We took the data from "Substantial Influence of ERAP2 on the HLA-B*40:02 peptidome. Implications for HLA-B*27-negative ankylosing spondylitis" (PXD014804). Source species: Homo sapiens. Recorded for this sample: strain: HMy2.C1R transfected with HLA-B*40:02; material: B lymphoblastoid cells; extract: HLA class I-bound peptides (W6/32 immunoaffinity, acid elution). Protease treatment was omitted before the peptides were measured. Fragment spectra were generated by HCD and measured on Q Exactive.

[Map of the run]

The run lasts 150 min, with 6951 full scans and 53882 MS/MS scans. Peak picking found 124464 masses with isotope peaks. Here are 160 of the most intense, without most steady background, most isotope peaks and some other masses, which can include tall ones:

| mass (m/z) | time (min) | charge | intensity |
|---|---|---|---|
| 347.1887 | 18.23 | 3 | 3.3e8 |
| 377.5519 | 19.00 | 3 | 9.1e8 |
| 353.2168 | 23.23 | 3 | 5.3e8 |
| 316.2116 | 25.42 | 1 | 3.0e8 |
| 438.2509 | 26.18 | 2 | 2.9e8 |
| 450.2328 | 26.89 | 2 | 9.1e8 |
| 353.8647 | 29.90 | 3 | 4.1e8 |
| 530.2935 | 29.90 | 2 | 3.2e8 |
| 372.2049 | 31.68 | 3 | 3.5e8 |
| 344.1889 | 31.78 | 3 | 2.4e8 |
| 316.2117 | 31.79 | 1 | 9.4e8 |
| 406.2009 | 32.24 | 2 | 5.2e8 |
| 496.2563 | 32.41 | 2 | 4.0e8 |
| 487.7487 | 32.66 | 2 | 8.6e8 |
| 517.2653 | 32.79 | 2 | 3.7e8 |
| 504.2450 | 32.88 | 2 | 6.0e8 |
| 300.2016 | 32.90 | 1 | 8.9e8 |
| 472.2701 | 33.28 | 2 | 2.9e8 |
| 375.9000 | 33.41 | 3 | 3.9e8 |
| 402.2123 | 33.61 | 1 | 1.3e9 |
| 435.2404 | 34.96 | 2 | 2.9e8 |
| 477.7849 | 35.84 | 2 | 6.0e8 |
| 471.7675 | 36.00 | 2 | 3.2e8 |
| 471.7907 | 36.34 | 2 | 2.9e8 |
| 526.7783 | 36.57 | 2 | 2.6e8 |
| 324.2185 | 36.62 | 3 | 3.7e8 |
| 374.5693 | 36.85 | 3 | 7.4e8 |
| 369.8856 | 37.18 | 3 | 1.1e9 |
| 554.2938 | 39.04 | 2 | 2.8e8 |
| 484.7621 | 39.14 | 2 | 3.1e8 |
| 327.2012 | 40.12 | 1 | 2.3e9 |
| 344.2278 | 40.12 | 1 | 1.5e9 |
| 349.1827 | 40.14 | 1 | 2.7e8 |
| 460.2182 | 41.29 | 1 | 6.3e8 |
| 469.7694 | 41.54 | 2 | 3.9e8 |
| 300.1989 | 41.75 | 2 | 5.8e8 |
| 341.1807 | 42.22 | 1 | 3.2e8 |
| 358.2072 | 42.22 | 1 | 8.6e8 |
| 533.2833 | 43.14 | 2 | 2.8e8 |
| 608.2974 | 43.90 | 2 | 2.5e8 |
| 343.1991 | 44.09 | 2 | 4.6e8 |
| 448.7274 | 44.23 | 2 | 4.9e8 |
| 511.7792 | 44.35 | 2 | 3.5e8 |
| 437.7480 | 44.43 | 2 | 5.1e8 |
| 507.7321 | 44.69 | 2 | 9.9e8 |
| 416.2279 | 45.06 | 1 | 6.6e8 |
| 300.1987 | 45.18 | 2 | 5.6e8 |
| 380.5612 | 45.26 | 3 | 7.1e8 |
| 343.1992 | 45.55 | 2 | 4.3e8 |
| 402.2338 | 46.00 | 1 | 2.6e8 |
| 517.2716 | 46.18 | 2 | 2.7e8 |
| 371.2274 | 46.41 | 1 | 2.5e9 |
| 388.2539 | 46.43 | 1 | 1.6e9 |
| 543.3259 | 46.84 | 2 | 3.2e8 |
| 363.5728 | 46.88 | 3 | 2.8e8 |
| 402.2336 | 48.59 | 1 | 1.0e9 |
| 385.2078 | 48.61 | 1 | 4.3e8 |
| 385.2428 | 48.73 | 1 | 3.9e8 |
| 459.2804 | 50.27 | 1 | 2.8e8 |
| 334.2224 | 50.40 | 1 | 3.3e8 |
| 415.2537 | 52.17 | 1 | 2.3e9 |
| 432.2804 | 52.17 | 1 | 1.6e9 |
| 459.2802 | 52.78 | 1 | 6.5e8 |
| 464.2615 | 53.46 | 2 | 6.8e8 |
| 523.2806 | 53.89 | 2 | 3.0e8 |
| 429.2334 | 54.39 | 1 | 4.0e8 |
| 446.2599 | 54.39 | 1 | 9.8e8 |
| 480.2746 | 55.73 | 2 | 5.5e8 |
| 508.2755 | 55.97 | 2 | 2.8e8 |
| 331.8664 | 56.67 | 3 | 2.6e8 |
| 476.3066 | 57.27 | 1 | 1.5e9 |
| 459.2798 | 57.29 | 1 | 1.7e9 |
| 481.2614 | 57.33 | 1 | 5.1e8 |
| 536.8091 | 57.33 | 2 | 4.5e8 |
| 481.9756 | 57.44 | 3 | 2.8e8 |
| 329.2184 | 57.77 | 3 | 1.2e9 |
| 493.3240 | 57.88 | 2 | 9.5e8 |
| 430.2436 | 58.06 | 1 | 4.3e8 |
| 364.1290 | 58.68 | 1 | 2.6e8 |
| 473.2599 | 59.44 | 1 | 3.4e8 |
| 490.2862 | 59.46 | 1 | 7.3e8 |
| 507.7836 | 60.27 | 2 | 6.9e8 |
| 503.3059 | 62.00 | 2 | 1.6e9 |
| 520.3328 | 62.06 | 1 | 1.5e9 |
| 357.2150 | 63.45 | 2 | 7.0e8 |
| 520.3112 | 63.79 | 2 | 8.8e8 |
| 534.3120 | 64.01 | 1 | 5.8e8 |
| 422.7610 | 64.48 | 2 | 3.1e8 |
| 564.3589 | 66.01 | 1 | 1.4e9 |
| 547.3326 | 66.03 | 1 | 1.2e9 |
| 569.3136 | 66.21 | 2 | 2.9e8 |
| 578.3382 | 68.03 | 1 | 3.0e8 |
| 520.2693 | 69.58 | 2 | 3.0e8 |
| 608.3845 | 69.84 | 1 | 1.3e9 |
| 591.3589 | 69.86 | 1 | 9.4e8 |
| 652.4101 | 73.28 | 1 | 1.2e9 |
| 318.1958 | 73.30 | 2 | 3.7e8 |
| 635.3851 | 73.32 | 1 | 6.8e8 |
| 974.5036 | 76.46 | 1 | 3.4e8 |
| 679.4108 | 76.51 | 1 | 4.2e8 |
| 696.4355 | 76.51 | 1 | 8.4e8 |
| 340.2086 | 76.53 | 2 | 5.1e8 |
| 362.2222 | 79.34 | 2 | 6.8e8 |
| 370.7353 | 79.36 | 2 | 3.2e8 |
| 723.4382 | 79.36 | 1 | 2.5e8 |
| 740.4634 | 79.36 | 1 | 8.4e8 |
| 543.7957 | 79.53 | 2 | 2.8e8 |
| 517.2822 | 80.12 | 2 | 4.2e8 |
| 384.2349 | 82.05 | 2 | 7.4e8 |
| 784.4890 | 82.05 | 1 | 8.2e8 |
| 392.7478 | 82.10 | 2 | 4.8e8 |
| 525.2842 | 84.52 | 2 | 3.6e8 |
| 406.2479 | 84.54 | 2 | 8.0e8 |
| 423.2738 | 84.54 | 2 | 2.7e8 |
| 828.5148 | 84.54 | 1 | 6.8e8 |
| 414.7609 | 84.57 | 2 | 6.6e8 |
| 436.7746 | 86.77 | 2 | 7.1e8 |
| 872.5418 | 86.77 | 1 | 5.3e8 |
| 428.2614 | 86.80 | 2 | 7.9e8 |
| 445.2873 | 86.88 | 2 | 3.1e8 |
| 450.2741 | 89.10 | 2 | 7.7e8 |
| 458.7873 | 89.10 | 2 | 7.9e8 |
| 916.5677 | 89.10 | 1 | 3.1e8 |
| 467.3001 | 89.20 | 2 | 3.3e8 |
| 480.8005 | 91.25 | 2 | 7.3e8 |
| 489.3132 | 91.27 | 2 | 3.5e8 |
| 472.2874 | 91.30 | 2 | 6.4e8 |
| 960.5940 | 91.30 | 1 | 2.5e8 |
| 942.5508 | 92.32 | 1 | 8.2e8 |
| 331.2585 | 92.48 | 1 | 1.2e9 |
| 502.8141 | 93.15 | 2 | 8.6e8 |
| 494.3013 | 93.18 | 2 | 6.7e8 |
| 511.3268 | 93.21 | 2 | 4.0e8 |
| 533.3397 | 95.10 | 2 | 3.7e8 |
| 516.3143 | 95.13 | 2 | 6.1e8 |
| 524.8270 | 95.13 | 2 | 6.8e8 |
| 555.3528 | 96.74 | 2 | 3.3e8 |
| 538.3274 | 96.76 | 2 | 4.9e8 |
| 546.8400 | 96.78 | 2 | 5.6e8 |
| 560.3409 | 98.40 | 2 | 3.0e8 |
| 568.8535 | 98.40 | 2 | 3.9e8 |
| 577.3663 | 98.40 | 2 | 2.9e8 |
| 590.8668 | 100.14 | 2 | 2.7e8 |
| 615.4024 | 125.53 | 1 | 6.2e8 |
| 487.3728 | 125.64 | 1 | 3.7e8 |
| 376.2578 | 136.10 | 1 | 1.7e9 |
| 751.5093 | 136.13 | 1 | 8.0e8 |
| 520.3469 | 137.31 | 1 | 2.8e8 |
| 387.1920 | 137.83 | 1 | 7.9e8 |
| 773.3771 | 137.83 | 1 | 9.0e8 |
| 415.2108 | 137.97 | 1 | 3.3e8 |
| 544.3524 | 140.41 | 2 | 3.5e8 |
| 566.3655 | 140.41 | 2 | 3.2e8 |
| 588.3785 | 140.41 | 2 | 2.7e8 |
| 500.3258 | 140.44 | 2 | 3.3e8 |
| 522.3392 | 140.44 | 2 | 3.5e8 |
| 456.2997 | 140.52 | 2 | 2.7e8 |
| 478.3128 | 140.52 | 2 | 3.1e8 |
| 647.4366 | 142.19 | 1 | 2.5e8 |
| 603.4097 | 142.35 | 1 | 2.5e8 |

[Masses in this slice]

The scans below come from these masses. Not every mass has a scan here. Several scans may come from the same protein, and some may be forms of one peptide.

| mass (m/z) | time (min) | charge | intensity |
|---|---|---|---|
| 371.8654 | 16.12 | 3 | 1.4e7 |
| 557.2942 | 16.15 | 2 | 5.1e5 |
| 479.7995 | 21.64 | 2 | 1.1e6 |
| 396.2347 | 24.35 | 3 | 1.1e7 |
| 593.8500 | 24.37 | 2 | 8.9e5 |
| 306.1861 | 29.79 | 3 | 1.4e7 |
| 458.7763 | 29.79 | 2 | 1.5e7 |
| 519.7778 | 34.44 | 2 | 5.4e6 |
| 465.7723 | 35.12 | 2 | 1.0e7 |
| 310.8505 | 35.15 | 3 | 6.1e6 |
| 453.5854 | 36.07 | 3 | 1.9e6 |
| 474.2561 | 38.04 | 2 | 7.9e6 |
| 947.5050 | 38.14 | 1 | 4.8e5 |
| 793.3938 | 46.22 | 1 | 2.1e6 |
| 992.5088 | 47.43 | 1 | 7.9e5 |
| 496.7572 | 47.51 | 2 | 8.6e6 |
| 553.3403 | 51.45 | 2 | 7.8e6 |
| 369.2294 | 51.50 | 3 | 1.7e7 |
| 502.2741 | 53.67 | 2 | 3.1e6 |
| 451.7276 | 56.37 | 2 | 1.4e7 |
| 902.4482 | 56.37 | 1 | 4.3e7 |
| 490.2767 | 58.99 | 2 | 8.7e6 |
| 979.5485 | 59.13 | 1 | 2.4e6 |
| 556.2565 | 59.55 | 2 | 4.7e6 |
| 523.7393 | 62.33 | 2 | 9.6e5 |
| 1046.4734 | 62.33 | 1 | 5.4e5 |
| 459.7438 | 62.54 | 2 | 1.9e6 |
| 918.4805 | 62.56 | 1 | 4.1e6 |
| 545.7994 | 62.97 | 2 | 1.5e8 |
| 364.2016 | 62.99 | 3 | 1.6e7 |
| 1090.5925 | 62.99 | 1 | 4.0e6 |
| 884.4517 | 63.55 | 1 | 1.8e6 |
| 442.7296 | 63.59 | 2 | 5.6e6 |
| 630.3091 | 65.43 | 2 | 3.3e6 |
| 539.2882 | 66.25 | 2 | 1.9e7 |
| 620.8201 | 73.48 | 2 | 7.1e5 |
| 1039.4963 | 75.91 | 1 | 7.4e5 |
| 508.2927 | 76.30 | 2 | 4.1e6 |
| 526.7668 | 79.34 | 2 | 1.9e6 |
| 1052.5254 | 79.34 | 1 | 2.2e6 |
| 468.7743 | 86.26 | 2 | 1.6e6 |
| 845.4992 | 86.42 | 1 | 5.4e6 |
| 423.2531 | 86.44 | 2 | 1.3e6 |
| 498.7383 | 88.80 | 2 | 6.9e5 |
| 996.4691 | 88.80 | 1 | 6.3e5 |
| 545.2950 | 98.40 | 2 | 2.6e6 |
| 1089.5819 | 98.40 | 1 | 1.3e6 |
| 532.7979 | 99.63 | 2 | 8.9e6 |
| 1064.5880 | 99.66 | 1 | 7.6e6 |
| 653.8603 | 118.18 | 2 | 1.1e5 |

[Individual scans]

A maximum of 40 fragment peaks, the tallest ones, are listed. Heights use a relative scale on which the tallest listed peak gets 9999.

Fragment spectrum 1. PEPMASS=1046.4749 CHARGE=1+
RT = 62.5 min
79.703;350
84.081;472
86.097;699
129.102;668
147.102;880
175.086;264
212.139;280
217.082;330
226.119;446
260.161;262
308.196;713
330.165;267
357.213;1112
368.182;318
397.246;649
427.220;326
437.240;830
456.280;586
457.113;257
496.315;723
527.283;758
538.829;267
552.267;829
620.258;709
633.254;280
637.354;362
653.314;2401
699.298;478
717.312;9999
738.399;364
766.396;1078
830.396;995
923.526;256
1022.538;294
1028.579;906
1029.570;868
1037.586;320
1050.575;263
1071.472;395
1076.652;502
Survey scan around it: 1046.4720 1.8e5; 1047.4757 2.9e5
Annotation:
immonium L/I 86.097
b2 217.082
int LPP 308.196
b3 330.165
b4 427.220
int ELPP 437.240
int PPLED 552.267
y5 620.258
b6 637.354
y6-CH4SO 653.314
y6-H2O 699.298
y6 717.312
a7 738.399
b7 766.396
y7 830.396
Likeliest peptide: SELPPLEDM(+15.99)
Confidence: high, 98%
From: Peptidyl-prolyl cis-trans isomerase FKBP8 (FKBP8, Q14318)

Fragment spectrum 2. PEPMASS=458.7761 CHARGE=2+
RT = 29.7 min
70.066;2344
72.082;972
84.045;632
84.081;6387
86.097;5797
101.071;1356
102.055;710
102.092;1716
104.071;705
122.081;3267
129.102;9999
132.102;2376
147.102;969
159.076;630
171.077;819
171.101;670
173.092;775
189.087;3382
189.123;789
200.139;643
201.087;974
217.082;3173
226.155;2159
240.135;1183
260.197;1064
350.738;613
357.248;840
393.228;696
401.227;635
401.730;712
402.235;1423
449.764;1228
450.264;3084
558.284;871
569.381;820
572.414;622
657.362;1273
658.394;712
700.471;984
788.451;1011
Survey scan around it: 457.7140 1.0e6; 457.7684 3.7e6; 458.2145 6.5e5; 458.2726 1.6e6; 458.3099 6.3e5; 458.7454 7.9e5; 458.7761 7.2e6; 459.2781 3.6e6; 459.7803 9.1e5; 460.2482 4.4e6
Annotation:
immonium E-H2O 84.045
immonium K-NH3 84.081
immonium L/I 86.097
immonium Q 101.071
immonium E 102.055
y1 132.102
a2 189.087
b2 217.082
y2 260.197
y6²⁺ 350.738
b7²⁺ 393.228
precursor-NH3²⁺ 450.264
y5 572.414
b6 657.362
y6 700.471
Likeliest peptide: SEQKIAKL
Confidence: high, 99%
From: Lipopolysaccharide-responsive and beige-like anchor protein (LRBA, P50851)

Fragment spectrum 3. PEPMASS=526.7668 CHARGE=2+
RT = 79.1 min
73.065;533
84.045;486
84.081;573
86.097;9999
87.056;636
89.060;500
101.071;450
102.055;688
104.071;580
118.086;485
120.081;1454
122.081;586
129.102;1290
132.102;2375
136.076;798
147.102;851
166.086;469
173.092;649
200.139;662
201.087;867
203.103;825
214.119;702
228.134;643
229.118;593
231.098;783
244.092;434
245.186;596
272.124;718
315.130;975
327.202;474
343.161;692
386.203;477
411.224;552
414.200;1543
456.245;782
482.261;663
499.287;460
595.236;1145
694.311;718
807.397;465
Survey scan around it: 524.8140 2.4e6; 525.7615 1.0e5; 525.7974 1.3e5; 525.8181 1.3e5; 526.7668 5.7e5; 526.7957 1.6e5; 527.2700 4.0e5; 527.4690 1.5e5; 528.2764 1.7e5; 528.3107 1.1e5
Annotation:
immonium E-H2O 84.045
immonium L/I 86.097
immonium N 87.056
immonium E 102.055
y1 132.102
immonium Y 136.076
int NI-CO 200.139
a2 203.103
int VN 214.119
int NI 228.134
b2 231.098
y2 245.186
int VNI 327.202
b5 595.236
b6 694.311
Likeliest peptide: TESNYVNIL
Confidence: high, 99%
From: Protein ECT2 (ECT2, Q9H8V3)

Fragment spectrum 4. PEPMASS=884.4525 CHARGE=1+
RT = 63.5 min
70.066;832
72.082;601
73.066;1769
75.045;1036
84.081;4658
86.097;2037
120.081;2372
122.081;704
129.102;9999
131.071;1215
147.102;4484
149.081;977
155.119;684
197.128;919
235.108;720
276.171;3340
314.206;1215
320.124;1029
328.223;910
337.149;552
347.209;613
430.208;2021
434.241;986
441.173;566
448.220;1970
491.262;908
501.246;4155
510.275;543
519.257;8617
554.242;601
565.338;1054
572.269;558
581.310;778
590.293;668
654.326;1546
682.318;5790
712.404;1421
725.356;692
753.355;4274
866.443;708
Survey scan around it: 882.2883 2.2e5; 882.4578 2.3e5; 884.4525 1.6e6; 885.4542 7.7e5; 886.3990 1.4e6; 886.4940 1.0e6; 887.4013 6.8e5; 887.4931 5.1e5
Annotation:
immonium K-NH3 84.081
immonium L/I 86.097
immonium F 120.081
int AY 235.108
int FK 276.171
b3 320.124
int FKA 347.209
b4-H2O 430.208
int KAYA 434.241
b4 448.220
a5 491.262
b5-H2O 501.246
int FKAY 510.275
b5 519.257
y5 565.338
a6 654.326
b6 682.318
y6 712.404
b7 753.355
precursor-H2O 866.443
Likeliest peptide: GDFKAYAL
Confidence: high, 99%
From: BOS complex subunit NOMO1 (NOMO1, Q15155) (or a close relative)

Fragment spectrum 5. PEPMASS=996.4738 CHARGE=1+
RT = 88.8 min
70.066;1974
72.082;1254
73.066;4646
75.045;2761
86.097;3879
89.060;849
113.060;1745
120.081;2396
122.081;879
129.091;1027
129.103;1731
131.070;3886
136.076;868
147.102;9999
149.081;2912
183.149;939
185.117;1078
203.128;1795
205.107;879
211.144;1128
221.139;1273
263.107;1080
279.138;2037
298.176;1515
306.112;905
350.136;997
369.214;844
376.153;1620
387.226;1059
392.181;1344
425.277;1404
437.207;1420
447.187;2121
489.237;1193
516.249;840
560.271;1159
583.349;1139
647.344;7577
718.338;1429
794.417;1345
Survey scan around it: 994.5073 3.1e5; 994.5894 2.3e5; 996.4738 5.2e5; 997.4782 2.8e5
Annotation:
immonium P 70.066
immonium L/I 86.097
immonium F 120.081
y2 279.138
int PLS 298.176
int SAM(+15.99) 306.112
b3 350.136
int PLSA 369.214
y4 437.207
b4 447.187
int PLSAM(+15.99) 516.249
b5 560.271
y6-CH4SO 583.349
y6 647.344
b7 718.338
y7 794.417
Likeliest peptide: SDFPLSAM(+15.99)L
Confidence: high, 99%
From: Mannose-1-phosphate guanylyltransferase regulatory subunit alpha (GMPPA, Q96IJ6)

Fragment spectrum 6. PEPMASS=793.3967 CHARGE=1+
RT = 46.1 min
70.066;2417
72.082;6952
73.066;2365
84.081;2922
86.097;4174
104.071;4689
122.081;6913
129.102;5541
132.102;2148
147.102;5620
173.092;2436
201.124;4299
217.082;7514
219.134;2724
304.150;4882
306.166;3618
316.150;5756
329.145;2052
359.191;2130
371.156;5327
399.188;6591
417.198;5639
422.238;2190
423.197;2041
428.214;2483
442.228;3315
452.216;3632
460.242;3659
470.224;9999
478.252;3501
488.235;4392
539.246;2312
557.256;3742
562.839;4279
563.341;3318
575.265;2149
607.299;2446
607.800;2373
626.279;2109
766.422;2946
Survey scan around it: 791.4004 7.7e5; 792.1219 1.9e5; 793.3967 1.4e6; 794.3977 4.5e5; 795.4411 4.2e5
Annotation:
immonium V 72.082
immonium L/I 86.097
y1 132.102
int TA 173.092
y2-H2O 201.124
b2 217.082
y2 219.134
y3 306.166
b3 316.150
y4-H2O 359.191
b4-H2O 399.188
b4 417.198
y5-H2O 460.242
b5-H2O 470.224
y5 478.252
b5 488.235
b6-H2O 557.256
b6 575.265
Likeliest peptide: SEVTASSL
Confidence: low, 55%
Runners-up: SEVTASIS [low, 45%]
The evidence is split between these peptides.
From: Alpha-adducin (ADD1, P35611) (or a close relative), if the peptide is right

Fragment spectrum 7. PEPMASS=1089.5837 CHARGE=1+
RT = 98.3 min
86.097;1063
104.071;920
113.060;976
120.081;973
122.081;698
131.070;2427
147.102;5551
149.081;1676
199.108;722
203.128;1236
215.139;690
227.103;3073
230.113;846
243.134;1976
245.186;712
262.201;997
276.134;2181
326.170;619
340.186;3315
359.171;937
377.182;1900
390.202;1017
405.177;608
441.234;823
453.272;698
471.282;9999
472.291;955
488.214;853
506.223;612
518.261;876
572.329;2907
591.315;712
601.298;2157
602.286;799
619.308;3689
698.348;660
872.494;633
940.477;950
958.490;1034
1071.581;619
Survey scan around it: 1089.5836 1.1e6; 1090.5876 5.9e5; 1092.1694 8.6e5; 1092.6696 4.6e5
Annotation:
immonium L/I 86.097
immonium F 120.081
int TP 199.108
a2 215.139
int PE 227.103
int QT 230.113
b2 243.134
y2 245.186
int FQ 276.134
int PEL 340.186
int FQT-H2O 359.171
int FQT 377.182
b3 390.202
int EFQ 405.177
int TPEL 441.234
y4-H2O 453.272
y4 471.282
int EFQT 506.223
b4 518.261
y5 572.329
a5 591.315
b5-H2O 601.298
b5-NH3 602.286
b5 619.308
b6-H2O 698.348
b8-H2O 940.477
b8 958.490
precursor-H2O 1071.581
Likeliest peptide: LEFQTPELL
Confidence: high, 99%
From: 3'-5' RNA helicase YTHDC2 (YTHDC2, Q9H6S0)

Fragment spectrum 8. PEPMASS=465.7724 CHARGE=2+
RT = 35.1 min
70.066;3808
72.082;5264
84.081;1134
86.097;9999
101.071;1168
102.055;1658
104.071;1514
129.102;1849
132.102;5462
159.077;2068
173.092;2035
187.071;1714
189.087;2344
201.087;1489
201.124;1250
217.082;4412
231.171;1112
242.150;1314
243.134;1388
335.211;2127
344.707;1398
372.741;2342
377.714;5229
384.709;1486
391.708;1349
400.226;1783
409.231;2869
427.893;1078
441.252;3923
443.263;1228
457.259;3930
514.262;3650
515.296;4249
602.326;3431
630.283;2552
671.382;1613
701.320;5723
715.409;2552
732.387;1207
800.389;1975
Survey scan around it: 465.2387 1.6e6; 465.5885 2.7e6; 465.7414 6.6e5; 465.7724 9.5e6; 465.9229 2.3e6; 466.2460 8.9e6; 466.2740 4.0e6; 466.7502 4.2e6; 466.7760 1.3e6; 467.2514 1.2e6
Annotation:
immonium K-NH3 84.081
immonium L/I 86.097
immonium Q 101.071
immonium E 102.055
y1 132.102
a2 159.077
b2 187.071
y2-H2O 242.150
y2-NH3 243.134
y6²⁺ 372.741
b7-NH3²⁺ 391.708
b7²⁺ 400.226
precursor-NH3²⁺ 457.259
b6 671.382
Likeliest peptide: GEKRSLQL
Confidence: fairly high, 85%
From: BOS complex subunit NOMO1 (NOMO1, Q15155) (or a close relative)

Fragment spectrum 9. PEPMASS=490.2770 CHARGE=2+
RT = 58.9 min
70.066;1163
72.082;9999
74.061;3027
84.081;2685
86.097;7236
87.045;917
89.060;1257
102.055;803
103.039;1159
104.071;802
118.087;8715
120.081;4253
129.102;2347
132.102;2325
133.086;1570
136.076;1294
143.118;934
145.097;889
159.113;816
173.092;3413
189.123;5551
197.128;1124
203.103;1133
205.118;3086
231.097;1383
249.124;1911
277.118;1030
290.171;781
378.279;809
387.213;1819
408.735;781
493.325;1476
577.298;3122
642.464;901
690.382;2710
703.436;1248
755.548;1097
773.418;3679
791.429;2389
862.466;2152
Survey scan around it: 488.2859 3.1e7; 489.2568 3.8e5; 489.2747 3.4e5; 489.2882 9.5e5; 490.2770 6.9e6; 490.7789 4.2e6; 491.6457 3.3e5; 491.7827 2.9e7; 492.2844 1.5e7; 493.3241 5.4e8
Annotation:
immonium V 72.082
immonium T 74.061
immonium K-NH3 84.081
immonium L/I 86.097
immonium E 102.055
y1 118.087
immonium Y 136.076
int TA-CO 145.097
int TA 173.092
y2 189.123
y3 290.171
b7-H2O²⁺ 387.213
b5 577.298
b6 690.382
b7-H2O 773.418
b7 791.429
b8 862.466
Likeliest peptide: KEGYVLTAV
Confidence: high, 99%
From: BOS complex subunit NOMO1 (NOMO1, Q15155) (or a close relative)

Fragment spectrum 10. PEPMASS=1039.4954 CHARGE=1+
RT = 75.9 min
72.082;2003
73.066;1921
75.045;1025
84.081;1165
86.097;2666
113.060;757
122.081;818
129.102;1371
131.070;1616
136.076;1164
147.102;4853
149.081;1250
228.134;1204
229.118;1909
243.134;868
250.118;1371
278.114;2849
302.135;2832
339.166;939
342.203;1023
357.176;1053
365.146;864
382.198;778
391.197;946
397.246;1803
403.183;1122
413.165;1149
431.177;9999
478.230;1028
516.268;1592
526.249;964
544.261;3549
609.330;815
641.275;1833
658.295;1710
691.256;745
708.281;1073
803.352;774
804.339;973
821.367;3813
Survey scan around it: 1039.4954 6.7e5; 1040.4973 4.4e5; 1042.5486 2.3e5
Annotation:
immonium V 72.082
immonium L/I 86.097
immonium Y 136.076
int IN 228.134
int VE 229.118
int EI 243.134
int NY-CO 250.118
int NY 278.114
b3 302.135
int EIN-H2O 339.166
int VEI 342.203
int EIN 357.176
int NYS 365.146
y3 382.198
int INY 391.197
a4 403.183
b4-H2O 413.165
b4 431.177
y4-H2O 478.230
a5 516.268
b5-H2O 526.249
b5 544.261
y5 609.330
b6-NH3 641.275
b7-H2O 803.352
b7-NH3 804.339
b7 821.367
Likeliest peptide: SDVEINYSL
Confidence: high, 99%
From: BOS complex subunit NOMO1 (NOMO1, Q15155) (or a close relative)

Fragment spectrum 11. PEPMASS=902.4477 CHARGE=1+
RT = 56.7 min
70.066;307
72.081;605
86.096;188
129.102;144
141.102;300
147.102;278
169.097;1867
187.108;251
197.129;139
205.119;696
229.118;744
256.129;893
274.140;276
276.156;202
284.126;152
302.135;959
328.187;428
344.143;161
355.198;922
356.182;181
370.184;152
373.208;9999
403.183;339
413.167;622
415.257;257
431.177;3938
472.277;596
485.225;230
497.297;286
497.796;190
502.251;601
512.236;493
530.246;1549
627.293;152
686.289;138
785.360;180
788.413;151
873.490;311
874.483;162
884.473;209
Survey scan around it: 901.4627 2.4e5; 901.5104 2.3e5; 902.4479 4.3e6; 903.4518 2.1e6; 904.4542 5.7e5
Annotation:
immonium P 70.066
immonium V 72.081
int PA-CO 141.102
int PA 169.097
y2-H2O 187.108
int VP 197.129
y2 205.119
int VE 229.118
int PAS 256.129
a3 274.140
y3 276.156
b3 302.135
int VEV 328.187
int DVE 344.143
y4-H2O 355.198
y4 373.208
a4 403.183
b4-H2O 413.167
b4 431.177
y5 472.277
a5 502.251
b5-H2O 512.236
b5 530.246
b6 627.293
Likeliest peptide: SDVEVPASV
Confidence: high, 99%
From: Alpha-adducin (ADD1, P35611)

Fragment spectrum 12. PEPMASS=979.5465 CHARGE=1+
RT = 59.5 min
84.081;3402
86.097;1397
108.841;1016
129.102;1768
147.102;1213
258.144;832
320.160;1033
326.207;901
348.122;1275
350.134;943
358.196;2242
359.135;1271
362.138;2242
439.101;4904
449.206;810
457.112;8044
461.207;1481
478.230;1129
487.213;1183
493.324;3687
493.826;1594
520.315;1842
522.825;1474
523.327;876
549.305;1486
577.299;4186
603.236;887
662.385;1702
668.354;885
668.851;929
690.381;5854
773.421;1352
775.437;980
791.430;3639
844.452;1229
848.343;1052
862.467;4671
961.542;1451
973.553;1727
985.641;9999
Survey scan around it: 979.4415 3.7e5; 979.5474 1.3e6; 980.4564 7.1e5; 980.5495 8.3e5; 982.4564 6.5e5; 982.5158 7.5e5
The same neutral mass as scan 9, at another charge. Shared peaks include that scan's b5, b6, b7 and b8.
Annotation:
immonium K-NH3 84.081
immonium L/I 86.097
b2 258.144
int GYV 320.160
int EGY 350.134
int EGYV 449.206
b4-NH3 461.207
b4 478.230
a5 549.305
b5 577.299
a6 662.385
b6 690.381
b7-H2O 773.421
b7 791.430
b8-H2O 844.452
b8 862.467
precursor-H2O 961.542
Likeliest peptide: KEGYVLTAV
Confidence: high, 99%
From: BOS complex subunit NOMO1 (NOMO1, Q15155) (or a close relative)

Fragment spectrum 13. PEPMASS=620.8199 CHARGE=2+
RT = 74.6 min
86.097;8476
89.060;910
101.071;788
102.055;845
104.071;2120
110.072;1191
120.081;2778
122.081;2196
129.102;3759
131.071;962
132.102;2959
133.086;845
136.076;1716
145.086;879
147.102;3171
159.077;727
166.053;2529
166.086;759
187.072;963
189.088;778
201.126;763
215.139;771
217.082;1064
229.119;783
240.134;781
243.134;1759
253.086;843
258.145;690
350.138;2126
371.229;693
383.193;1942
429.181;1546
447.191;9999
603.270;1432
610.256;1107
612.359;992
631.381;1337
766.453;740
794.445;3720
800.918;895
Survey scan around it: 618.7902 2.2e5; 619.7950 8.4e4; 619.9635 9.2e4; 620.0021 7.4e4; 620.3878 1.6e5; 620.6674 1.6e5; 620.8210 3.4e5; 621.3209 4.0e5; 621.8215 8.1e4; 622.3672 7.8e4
Annotation:
immonium L/I 86.097
immonium E 102.055
immonium F 120.081
immonium Y 136.076
y1 166.053
y2-CH4SO 189.088
int EL-CO 215.139
b2-H2O 240.134
int EL 243.134
y2 253.086
b2 258.145
y3 350.138
b3 371.229
y4-CH4SO 383.193
y4-H2O 429.181
y4 447.191
y5 610.256
b5 631.381
a6 766.453
b6 794.445
Likeliest peptide: KELLFYPPSM(+15.99)
Confidence: high, 99%
From: BOS complex subunit NOMO1 (NOMO1, Q15155) (or a close relative)

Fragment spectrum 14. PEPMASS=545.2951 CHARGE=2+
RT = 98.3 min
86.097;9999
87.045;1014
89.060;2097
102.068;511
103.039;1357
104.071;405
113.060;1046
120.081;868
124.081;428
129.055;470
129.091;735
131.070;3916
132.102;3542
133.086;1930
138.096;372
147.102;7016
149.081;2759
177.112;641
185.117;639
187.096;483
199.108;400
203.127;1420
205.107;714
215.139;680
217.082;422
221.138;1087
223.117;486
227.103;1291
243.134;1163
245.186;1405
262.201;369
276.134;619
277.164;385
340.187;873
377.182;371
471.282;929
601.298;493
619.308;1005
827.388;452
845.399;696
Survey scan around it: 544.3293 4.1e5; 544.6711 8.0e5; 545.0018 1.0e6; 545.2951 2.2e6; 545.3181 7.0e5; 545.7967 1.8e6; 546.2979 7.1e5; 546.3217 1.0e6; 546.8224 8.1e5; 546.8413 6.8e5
Same neutral mass as scan 7, at another charge and at about the same time. The peaks in common include that scan's b2, b5, y2 and y4.
Annotation:
immonium L/I 86.097
immonium F 120.081
y1 132.102
a2 215.139
b2 243.134
y2 245.186
int PEL 340.187
int FQT 377.182
y4 471.282
b5-H2O 601.298
b5 619.308
b7-H2O 827.388
b7 845.399
Likeliest peptide: LEFQTPELL
Confidence: high, 99%
From: 3'-5' RNA helicase YTHDC2 (YTHDC2, Q9H6S0)

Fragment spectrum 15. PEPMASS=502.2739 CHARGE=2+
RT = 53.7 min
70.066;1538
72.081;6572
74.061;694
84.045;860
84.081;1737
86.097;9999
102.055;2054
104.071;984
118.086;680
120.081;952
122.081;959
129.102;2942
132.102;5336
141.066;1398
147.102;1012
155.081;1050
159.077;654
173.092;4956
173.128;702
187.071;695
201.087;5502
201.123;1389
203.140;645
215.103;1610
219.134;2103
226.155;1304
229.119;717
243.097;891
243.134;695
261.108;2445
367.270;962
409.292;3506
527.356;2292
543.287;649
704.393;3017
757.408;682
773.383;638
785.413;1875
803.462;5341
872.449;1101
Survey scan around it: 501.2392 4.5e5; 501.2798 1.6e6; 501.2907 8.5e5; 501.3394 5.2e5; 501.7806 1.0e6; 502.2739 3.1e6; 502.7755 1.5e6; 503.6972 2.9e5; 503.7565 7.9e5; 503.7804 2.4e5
Annotation:
immonium V 72.081
immonium E-H2O 84.045
immonium L/I 86.097
immonium E 102.055
y1 132.102
a2 173.092
b2 201.087
y2-H2O 201.123
y2 219.134
int EV 229.119
int IE 243.134
b5 543.287
y6 704.393
b7 785.413
y7 803.462
b8 872.449
Likeliest peptide: AEVSRIESL
Confidence: high, 99%
From: Leucine carboxyl methyltransferase 1 (LCMT1, Q9UIC8)

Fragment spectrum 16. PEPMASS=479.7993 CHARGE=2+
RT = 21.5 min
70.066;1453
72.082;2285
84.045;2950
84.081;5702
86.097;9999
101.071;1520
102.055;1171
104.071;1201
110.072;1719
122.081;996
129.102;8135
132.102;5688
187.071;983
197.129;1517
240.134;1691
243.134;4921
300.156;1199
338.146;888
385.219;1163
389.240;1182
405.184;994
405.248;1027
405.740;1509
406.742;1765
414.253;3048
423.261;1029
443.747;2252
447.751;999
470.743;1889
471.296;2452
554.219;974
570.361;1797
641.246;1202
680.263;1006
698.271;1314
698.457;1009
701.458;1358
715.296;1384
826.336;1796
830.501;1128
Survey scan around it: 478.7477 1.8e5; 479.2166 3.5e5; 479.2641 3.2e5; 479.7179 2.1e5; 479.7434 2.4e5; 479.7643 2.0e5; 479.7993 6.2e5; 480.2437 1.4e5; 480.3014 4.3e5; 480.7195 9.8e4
Annotation:
immonium E-H2O 84.045
immonium K-NH3 84.081
immonium L/I 86.097
immonium E 102.055
y1 132.102
b2-H2O 240.134
y2-H2O 243.134
y3 389.240
b7-H2O²⁺ 405.248
b7-NH3²⁺ 405.740
b7²⁺ 414.253
b5 570.361
b6 698.457
y6 701.458
y7 830.501
Likeliest peptide: KEAKLKEI
Confidence: low, 55%
Runners-up: KEKAIKEL [very low, 35%]
The evidence is split between these peptides.

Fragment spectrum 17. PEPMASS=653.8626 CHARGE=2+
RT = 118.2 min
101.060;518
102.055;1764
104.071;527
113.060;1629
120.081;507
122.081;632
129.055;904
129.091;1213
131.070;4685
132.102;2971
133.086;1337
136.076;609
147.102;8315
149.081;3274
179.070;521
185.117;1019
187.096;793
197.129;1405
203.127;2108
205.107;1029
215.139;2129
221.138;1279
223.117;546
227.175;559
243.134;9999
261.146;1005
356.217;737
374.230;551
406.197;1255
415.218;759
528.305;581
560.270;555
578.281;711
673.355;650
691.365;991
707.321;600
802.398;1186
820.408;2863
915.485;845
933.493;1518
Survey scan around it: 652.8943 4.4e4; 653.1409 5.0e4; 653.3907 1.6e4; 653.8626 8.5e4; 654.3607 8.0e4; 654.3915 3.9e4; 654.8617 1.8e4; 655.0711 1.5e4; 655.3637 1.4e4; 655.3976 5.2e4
Annotation:
immonium E 102.055
y1 132.102
immonium Y 136.076
a2 215.139
int IL 227.175
b2 243.134
y2 261.146
y3-H2O 356.217
y3 374.230
b3 406.197
int LTAE 415.218
b6-H2O 673.355
b6 691.365
b7-H2O 802.398
b7 820.408
b8-H2O 915.485
b8 933.493
Likeliest peptide: LEYLTAEILEL
Confidence: high, 99%
From: Histone H2A type 1-C (H2AC6, Q93077) (or a close relative)

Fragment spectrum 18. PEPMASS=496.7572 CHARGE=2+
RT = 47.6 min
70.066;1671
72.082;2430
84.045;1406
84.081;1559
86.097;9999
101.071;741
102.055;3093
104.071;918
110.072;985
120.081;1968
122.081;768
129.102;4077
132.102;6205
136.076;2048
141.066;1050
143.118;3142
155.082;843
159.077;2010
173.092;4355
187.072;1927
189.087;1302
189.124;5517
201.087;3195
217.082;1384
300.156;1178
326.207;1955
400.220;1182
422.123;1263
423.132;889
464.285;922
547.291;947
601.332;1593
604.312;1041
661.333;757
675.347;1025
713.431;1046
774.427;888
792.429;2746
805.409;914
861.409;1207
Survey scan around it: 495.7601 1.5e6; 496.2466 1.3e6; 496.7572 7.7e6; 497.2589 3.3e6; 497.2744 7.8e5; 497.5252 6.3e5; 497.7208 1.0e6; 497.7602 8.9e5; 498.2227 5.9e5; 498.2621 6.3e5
Annotation:
immonium E-H2O 84.045
immonium K-NH3 84.081
immonium L/I 86.097
immonium Q 101.071
immonium E 102.055
immonium F 120.081
y1 132.102
int EG-CO 159.077
a2 173.092
int EG 187.072
y2 189.124
b2 201.087
y3-H2O 300.156
b4 400.220
b5 547.291
b6 675.347
y7 792.429
b8 861.409
Likeliest peptide: AEKAFQEGI
Confidence: high, 99%
From: Tyrosine-protein kinase BAZ1B (BAZ1B, Q9UIG0)

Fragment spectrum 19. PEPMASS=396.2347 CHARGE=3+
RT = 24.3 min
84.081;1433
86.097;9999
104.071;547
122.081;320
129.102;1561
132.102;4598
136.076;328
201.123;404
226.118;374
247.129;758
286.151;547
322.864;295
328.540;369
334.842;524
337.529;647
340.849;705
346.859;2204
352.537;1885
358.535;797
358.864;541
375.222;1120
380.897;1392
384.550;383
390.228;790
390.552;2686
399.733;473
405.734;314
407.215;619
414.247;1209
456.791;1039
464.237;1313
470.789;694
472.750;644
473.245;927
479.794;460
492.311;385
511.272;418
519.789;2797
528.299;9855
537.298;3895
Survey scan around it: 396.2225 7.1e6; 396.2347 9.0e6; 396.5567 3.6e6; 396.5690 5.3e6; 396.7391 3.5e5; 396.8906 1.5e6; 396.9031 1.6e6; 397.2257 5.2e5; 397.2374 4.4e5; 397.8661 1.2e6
Annotation:
immonium K-NH3 84.081
immonium L/I 86.097
y1 132.102
y2 247.129
int ER 286.151
precursor-H2O³⁺ 390.228
b6-NH3²⁺ 405.734
b3 414.247
b7²⁺ 470.789
b8-NH3²⁺ 519.789
b8²⁺ 528.299
Likeliest peptide: KERRKEIDL
Confidence: fairly high, 90%
From: U5 small nuclear ribonucleoprotein 200 kDa helicase (SNRNP200, O75643)

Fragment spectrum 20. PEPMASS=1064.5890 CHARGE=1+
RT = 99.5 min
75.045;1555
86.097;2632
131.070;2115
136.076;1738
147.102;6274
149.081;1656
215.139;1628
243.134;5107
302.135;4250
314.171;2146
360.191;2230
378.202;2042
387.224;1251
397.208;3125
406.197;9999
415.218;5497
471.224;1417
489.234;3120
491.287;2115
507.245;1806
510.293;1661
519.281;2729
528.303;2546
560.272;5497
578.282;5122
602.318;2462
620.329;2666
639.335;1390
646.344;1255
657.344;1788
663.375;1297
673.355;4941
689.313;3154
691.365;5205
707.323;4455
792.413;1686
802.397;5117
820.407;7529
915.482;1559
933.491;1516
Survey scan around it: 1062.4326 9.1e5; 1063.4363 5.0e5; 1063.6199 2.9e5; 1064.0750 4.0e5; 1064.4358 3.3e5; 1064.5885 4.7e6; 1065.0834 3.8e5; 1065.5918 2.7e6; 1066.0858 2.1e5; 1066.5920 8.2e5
Relative to scan 17, the neutral mass is about 242.13 Da lighter. Shared peaks include that scan's b2, b3, b6, b7 and b8.
Annotation:
immonium L/I 86.097
immonium Y 136.076
a2 215.139
b2 243.134
int TAE 302.135
int AEI 314.171
a3 378.202
b3 406.197
int LTAE 415.218
a4 491.287
int EYLT 507.245
b4 519.281
y5-H2O 528.303
b5-H2O 602.318
b5 620.329
a6 663.375
b6-H2O 673.355
b6 691.365
a7 792.413
b7-H2O 802.397
b7 820.407
b8-H2O 915.482
b8 933.491
Likeliest peptide: LEYLTAEIL
Confidence: high, 99%
From: Histone H2A type 1-C (H2AC6, Q93077) (or a close relative)

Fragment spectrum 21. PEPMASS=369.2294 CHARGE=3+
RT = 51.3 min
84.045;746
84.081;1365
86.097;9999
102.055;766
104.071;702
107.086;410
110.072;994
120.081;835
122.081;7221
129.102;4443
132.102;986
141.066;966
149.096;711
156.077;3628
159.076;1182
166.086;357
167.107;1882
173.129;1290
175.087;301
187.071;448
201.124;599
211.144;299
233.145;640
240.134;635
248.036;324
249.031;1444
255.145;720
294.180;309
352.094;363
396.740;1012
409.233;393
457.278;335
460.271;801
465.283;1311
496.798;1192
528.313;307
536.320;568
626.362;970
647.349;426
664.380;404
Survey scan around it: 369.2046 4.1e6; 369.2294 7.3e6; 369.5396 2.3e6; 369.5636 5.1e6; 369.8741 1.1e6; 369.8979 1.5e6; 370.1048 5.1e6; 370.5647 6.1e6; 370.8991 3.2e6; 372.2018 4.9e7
Annotation:
immonium Q-NH3 84.045
immonium K-NH3 84.081
immonium L/I 86.097
immonium H 110.072
y1 156.077
a2 173.129
b2 201.124
int PL 211.144
y4²⁺ 233.145
y2 255.145
y7²⁺ 396.740
int SLKQ 457.278
y4 465.283
y9²⁺ 496.798
y5 536.320
y6-NH3 647.349
y6 664.380
Likeliest peptide: ISLKQAPLVH
Confidence: high, 99%
From: Clathrin light chain A (CLTA, P09496)

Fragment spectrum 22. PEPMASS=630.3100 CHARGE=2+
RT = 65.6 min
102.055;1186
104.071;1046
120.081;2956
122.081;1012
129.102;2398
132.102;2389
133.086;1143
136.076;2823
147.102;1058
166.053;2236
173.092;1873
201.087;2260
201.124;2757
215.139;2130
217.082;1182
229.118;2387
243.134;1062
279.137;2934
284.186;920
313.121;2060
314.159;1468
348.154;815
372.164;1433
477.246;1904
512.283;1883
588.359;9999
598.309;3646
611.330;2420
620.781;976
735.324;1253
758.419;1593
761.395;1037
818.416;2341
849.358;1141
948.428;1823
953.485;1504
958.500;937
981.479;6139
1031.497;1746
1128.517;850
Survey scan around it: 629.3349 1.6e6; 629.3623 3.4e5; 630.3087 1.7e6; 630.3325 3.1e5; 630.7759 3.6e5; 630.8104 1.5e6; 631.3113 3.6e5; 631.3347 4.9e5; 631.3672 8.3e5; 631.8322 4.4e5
Annotation:
immonium E 102.055
immonium F 120.081
y1 132.102
immonium Y 136.076
a2 201.124
y2-CH4SO 215.139
b2 229.118
y2 279.137
precursor-CH4SO²⁺ 598.309
b6 761.395
b7 818.416
a8 953.485
b8 981.479
y8 1031.497
b9 1128.517
Likeliest peptide: VEFRQTGYM(+15.99)L
Confidence: high, 99%
From: BOS complex subunit NOMO1 (NOMO1, Q15155) (or a close relative)

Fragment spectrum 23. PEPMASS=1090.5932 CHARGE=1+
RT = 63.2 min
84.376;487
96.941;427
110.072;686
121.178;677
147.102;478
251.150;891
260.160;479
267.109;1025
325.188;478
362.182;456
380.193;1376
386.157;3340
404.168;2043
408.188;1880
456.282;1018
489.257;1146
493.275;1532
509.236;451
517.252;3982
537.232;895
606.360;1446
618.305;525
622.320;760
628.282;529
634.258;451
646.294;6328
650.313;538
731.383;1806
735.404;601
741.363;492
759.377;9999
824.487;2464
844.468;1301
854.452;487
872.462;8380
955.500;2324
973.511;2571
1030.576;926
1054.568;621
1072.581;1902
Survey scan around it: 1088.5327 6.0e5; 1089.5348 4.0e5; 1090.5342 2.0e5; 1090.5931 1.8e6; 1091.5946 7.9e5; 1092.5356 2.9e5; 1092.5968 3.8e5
Annotation:
immonium H 110.072
int HI 251.150
b2 267.109
int EHI-H2O 362.182
int EHI 380.193
b3 404.168
a4 489.257
int HIEI 493.275
int EHIE 509.236
b4 517.252
b5-H2O 628.282
b5 646.294
a6 731.383
b6-H2O 741.363
b6 759.377
y7 824.487
a7 844.468
b7-H2O 854.452
b7 872.462
b8-H2O 955.500
b8 973.511
precursor-H2O 1072.581
Likeliest peptide: HEHIEILTV
Confidence: high, 99%
From: Malignant T-cell-amplified sequence 1 (MCTS1, Q9ULC4)

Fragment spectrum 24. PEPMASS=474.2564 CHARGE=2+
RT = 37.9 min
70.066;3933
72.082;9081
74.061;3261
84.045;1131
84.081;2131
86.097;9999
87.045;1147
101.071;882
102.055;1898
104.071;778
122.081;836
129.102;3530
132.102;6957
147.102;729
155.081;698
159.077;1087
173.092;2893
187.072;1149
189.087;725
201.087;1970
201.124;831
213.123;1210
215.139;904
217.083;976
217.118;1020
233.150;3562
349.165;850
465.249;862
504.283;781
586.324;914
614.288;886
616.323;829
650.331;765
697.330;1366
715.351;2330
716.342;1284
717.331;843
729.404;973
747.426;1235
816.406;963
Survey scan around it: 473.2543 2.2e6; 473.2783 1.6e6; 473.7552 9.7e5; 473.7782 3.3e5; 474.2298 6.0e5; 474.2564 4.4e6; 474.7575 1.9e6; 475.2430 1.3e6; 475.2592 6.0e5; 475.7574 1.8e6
Annotation:
immonium V 72.082
immonium T 74.061
immonium E-H2O 84.045
immonium K-NH3 84.081
immonium L/I 86.097
immonium E 102.055
y1 132.102
int AS 159.077
a2 173.092
b2 201.087
y2-H2O 215.139
y2 233.150
precursor-H2O²⁺ 465.249
b6 586.324
y7 747.426
b8 816.406
Likeliest peptide: AEKASVETL
Confidence: high, 98%
From: Transcription initiation factor TFIID subunit 8 (TAF8, Q7Z7C8)

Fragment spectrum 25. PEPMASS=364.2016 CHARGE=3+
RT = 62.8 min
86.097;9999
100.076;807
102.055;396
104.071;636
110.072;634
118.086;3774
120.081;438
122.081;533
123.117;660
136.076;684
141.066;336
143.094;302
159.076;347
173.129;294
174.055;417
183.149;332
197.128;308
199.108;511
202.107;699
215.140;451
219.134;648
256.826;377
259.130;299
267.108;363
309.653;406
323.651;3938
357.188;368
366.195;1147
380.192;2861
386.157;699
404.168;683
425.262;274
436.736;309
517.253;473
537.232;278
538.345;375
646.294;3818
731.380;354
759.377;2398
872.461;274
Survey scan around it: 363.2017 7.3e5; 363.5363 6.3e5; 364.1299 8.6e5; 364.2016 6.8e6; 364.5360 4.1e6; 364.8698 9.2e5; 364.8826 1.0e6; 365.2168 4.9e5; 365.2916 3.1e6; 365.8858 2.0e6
Same neutral mass as scan 23, in a different charge state and at about the same time. Shared peaks include that scan's b2, b3, b4, b5, b6 and b7.
Annotation:
immonium L/I 86.097
y1-H2O 100.076
immonium E 102.055
immonium H 110.072
y1 118.086
int LT-H2O 197.128
int LT 215.140
y2 219.134
b4²⁺ 259.130
b2 267.108
b5²⁺ 323.651
b6²⁺ 380.192
b3-H2O 386.157
b3 404.168
b7²⁺ 436.736
b4 517.253
b5 646.294
a6 731.380
b6 759.377
b7 872.461
Likeliest peptide: HEHIEILTV
Confidence: high, 99%
From: Malignant T-cell-amplified sequence 1 (MCTS1, Q9ULC4)

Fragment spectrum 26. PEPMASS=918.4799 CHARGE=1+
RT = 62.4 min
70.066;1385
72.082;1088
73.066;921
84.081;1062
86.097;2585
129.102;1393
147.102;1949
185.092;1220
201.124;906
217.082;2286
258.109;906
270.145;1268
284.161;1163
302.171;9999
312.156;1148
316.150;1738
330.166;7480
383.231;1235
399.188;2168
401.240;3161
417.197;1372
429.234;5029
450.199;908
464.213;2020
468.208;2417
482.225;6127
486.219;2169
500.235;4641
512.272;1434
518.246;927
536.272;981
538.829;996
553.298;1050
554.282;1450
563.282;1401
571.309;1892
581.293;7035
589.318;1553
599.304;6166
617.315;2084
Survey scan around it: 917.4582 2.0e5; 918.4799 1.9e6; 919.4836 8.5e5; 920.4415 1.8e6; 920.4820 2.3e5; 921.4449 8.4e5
Annotation:
immonium V 72.082
immonium L/I 86.097
b2 217.082
a3 302.171
b3 330.166
b4 429.234
y5-H2O 571.309
y5 589.318
Likeliest peptide: SELVEQTL
Confidence: fairly high, 90%
From: U5 small nuclear ribonucleoprotein 200 kDa helicase (SNRNP200, O75643)
Probably mixed in: SELSTVPSV (1+), giving y4 401.240, b4 417.197, b5 518.246, b6 617.315

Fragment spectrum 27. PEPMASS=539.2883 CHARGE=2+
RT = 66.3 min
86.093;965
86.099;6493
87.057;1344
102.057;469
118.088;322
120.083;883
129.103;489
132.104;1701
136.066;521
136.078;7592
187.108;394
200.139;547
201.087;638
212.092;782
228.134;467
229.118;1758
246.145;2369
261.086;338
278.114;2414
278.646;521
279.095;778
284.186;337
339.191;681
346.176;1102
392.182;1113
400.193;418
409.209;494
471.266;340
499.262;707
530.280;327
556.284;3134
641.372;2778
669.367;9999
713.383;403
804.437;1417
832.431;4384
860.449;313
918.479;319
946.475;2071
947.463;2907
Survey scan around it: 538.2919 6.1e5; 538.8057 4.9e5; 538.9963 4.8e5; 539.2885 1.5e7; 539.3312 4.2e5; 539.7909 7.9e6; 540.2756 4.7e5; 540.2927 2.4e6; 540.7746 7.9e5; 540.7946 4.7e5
Annotation:
immonium L/I 86.099
y1 132.104
immonium Y 136.078
y2-H2O 228.134
y2-NH3 229.118
y2 246.145
int YN 278.114
b5²⁺ 278.646
y3-NH3 392.182
b3 400.193
y3 409.209
a4 471.266
b4 499.262
precursor-H2O²⁺ 530.280
b5 556.284
a6 641.372
b6 669.367
a7 804.437
b7 832.431
a8 918.479
b8 946.475
Likeliest peptide: RENVGIYNL
Confidence: high, 99%
From: BOS complex subunit NOMO1 (NOMO1, Q15155) (or a close relative)

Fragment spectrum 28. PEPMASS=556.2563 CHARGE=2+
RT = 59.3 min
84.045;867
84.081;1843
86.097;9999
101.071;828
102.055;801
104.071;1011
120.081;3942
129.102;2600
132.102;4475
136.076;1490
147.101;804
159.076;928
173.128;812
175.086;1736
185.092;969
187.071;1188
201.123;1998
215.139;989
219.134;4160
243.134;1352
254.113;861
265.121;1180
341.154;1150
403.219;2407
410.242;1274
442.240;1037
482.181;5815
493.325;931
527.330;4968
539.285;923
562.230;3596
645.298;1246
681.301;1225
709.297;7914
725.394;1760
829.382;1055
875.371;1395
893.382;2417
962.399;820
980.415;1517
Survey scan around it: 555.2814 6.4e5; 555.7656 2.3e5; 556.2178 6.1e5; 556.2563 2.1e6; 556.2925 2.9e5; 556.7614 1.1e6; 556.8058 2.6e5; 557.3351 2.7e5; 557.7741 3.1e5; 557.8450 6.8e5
Annotation:
immonium E-H2O 84.045
immonium L/I 86.097
immonium E 102.055
immonium F 120.081
y1 132.102
int PS 185.092
y2-H2O 201.123
y2 219.134
y4 403.219
b4 562.230
b5-CH4SO 645.298
a5 681.301
b5 709.297
b7-CH4SO 829.382
b7-H2O 875.371
b7 893.382
b8-H2O 962.399
b8 980.415
Likeliest peptide: REM(+15.99)EFPSSL
Confidence: high, 99%
From: 3'-5' RNA helicase YTHDC2 (YTHDC2, Q9H6S0)

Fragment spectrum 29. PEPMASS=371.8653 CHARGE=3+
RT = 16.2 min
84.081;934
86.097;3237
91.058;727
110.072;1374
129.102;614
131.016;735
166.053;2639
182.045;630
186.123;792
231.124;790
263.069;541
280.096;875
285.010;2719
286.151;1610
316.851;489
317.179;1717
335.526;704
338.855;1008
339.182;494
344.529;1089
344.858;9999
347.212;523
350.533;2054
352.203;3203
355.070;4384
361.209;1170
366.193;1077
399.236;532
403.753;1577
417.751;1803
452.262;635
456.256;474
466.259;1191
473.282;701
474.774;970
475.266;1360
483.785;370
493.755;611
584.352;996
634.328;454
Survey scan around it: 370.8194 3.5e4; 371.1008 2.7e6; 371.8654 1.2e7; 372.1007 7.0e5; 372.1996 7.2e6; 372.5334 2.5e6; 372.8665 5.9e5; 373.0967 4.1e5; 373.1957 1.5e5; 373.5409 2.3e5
Annotation:
immonium K-NH3 84.081
immonium L/I 86.097
immonium H 110.072
y1 166.053
y2-NH3 263.069
y2 280.096
b2 286.151
precursor-CH4SO³⁺ 350.533
b6-H2O²⁺ 352.203
b6²⁺ 361.209
precursor-NH3³⁺ 366.193
b3 399.236
b7²⁺ 417.751
b4 456.256
b8-NH3²⁺ 466.259
b8²⁺ 474.774
b5 584.352
Likeliest peptide: REIGKHINM(+15.99)
Confidence: high, 99%
From: U5 small nuclear ribonucleoprotein 200 kDa helicase (SNRNP200, O75643)

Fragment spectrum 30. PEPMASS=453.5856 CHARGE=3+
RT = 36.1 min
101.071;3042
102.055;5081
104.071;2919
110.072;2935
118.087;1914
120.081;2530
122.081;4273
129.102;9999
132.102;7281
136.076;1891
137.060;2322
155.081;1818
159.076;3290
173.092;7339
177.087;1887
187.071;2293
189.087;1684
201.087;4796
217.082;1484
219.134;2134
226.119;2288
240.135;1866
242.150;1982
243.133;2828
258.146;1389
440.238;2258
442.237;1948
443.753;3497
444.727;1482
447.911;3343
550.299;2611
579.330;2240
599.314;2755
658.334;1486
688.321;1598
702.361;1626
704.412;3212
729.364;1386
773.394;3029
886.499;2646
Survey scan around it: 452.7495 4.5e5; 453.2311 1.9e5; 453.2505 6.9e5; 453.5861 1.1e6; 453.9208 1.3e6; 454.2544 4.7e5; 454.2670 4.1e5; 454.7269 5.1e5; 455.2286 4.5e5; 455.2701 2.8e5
Annotation:
immonium Q 101.071
immonium E 102.055
immonium H 110.072
immonium F 120.081
y1 132.102
b2-H2O 240.135
y2-H2O 242.150
y2-NH3 243.133
b2 258.146
precursor-NH3³⁺ 447.911
b9²⁺ 550.299
y5 599.314
Likeliest peptide: KEFLNKTTHQL
Confidence: fairly high, 90%
From: Trafficking protein particle complex subunit 11 (TRAPPC11, Q7Z392)

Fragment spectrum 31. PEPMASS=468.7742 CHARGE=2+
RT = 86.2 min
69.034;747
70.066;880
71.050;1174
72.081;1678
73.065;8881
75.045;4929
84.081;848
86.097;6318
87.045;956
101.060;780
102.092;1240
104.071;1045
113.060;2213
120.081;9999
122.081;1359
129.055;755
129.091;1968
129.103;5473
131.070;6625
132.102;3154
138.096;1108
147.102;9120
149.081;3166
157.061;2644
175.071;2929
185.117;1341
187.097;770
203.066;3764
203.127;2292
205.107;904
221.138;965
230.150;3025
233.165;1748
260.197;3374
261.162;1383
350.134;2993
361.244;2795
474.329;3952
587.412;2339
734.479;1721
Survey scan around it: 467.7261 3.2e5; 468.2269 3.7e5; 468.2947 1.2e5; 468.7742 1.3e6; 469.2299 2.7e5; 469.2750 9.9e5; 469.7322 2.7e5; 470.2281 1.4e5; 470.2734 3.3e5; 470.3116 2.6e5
Annotation:
immonium K-NH3 84.081
immonium L/I 86.097
immonium F 120.081
y1 132.102
a2 175.071
b2 203.066
y2 260.197
b3 350.134
y3 361.244
y4 474.329
y5 587.412
y6 734.479
Likeliest peptide: SDFLLTKL
Confidence: high, 99%
From: 3'-5' RNA helicase YTHDC2 (YTHDC2, Q9H6S0)

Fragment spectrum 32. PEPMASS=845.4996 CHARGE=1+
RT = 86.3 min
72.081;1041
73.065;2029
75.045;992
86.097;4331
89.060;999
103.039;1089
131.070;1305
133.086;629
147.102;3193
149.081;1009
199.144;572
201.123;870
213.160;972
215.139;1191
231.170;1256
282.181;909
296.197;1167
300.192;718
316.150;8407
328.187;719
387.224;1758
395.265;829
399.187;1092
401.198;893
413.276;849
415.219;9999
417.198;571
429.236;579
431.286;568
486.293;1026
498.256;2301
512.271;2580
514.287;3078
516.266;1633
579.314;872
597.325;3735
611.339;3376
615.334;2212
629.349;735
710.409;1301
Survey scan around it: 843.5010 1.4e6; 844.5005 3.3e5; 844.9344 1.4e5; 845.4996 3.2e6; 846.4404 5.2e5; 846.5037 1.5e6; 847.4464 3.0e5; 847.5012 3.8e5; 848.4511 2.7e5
Annotation:
immonium V 72.081
immonium L/I 86.097
int VV 199.144
int VT 201.123
y2-H2O 213.160
int TL 215.139
y2 231.170
int VVT-H2O 282.181
int VVT 300.192
b3 316.150
int DIV 328.187
a4 387.224
y4-H2O 413.276
b4 415.219
y4 431.286
a5 486.293
b5 514.287
b6-H2O 597.325
b6 615.334
b7-H2O 710.409
Likeliest peptide: SDIVVTLV
Confidence: fairly high, 90%
From: Transcription initiation factor TFIID subunit 8 (TAF8, Q7Z7C8)

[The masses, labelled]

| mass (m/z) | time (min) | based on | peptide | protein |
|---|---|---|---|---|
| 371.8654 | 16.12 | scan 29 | REIGKHINM(+15.99) | SNRNP200 |
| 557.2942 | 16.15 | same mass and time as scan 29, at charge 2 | REIGKHINM(+15.99) | SNRNP200 |
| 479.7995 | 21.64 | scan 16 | KEAKLKEI (uncertain) | - |
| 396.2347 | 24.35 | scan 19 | KERRKEIDL | SNRNP200 |
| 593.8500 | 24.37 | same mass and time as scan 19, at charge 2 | KERRKEIDL | SNRNP200 |
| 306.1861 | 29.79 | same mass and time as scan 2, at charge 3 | SEQKIAKL | LRBA |
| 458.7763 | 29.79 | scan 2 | SEQKIAKL | LRBA |
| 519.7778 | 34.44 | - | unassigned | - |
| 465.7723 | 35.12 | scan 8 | GEKRSLQL | NOMO1 (or a close relative) |
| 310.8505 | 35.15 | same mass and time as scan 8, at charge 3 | GEKRSLQL | NOMO1 (or a close relative) |
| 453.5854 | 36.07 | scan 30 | KEFLNKTTHQL | TRAPPC11 |
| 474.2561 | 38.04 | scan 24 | AEKASVETL | TAF8 |
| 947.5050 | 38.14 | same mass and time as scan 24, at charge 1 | AEKASVETL | TAF8 |
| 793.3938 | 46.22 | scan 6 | SEVTASSL (uncertain) | ADD1 (or a close relative), if the peptide is right |
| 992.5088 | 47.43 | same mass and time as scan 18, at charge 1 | AEKAFQEGI | BAZ1B |
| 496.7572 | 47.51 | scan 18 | AEKAFQEGI | BAZ1B |
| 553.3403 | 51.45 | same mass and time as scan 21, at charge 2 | ISLKQAPLVH | CLTA |
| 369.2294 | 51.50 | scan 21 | ISLKQAPLVH | CLTA |
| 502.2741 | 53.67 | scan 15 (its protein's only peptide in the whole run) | AEVSRIESL | LCMT1 (rests on one peptide) |
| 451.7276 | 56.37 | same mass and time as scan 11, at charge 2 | SDVEVPASV | ADD1 |
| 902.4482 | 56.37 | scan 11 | SDVEVPASV | ADD1 |
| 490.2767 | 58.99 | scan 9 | KEGYVLTAV | NOMO1 (or a close relative) |
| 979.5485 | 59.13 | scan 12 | KEGYVLTAV | NOMO1 (or a close relative) |
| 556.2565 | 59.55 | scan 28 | REM(+15.99)EFPSSL | YTHDC2 |
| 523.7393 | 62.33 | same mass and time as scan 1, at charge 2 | SELPPLEDM(+15.99) | FKBP8 |
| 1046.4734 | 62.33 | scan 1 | SELPPLEDM(+15.99) | FKBP8 |
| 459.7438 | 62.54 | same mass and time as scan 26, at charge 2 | SELVEQTL | SNRNP200 |
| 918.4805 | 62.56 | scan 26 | SELVEQTL | SNRNP200 |
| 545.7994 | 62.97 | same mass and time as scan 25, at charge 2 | HEHIEILTV | MCTS1 |
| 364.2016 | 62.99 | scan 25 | HEHIEILTV | MCTS1 |
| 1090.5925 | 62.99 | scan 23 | HEHIEILTV | MCTS1 |
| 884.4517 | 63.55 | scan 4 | GDFKAYAL | NOMO1 (or a close relative) |
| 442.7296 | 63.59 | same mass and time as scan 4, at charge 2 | GDFKAYAL | NOMO1 (or a close relative) |
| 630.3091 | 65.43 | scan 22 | VEFRQTGYM(+15.99)L | NOMO1 (or a close relative) |
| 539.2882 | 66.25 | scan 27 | RENVGIYNL | NOMO1 (or a close relative) |
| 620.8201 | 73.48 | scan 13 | KELLFYPPSM(+15.99) | NOMO1 (or a close relative) |
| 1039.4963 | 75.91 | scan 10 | SDVEINYSL | NOMO1 (or a close relative) |
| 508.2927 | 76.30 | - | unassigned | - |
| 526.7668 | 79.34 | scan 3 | TESNYVNIL | ECT2 |
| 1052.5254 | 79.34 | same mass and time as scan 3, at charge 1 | TESNYVNIL | ECT2 |
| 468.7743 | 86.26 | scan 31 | SDFLLTKL | YTHDC2 |
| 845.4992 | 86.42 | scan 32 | SDIVVTLV | TAF8 |
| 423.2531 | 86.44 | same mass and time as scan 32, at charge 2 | SDIVVTLV | TAF8 |
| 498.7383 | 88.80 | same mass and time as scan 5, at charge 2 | SDFPLSAM(+15.99)L | GMPPA |
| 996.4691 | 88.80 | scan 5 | SDFPLSAM(+15.99)L | GMPPA |
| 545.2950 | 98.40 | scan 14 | LEFQTPELL | YTHDC2 |
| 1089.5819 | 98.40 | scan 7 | LEFQTPELL | YTHDC2 |
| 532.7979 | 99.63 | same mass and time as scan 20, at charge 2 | LEYLTAEIL | H2AC6 (or a close relative) |
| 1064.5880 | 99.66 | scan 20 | LEYLTAEIL | H2AC6 (or a close relative) |
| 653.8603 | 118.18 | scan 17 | LEYLTAEILEL | H2AC6 (or a close relative) |

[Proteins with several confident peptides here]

- Scans 4, 8, 9, 10, 12, 13, 22 and 27: 7 peptides of BOS complex subunit NOMO1 (NOMO1, Q15155). These scans cover residues 45-53, 529-536, 583-592, 611-619, 770-779, 855-863 and 868-875 of its 1222 residues. Each could also come from a close relative.
- Scans 7, 14, 28 and 31: 3 peptides of 3'-5' RNA helicase YTHDC2 (YTHDC2, Q9H6S0). These scans cover residues 62-70, 325-332 and 761-769 of its 1430 residues.
- Scans 17 and 20: 2 peptides of Histone H2A type 1-C (H2AC6, Q93077). These scans cover residues 56-66 of its 130 residues. Each could also come from a close relative.
- Scans 19, 26 and 29: 3 peptides of U5 small nuclear ribonucleoprotein 200 kDa helicase (SNRNP200, O75643). These scans cover residues 151-159, 519-527 and 1786-1793 of its 2136 residues.
- Scans 24 and 32: 2 peptides of Transcription initiation factor TFIID subunit 8 (TAF8, Q7Z7C8). These scans cover residues 53-61 and 91-98 of its 310 residues.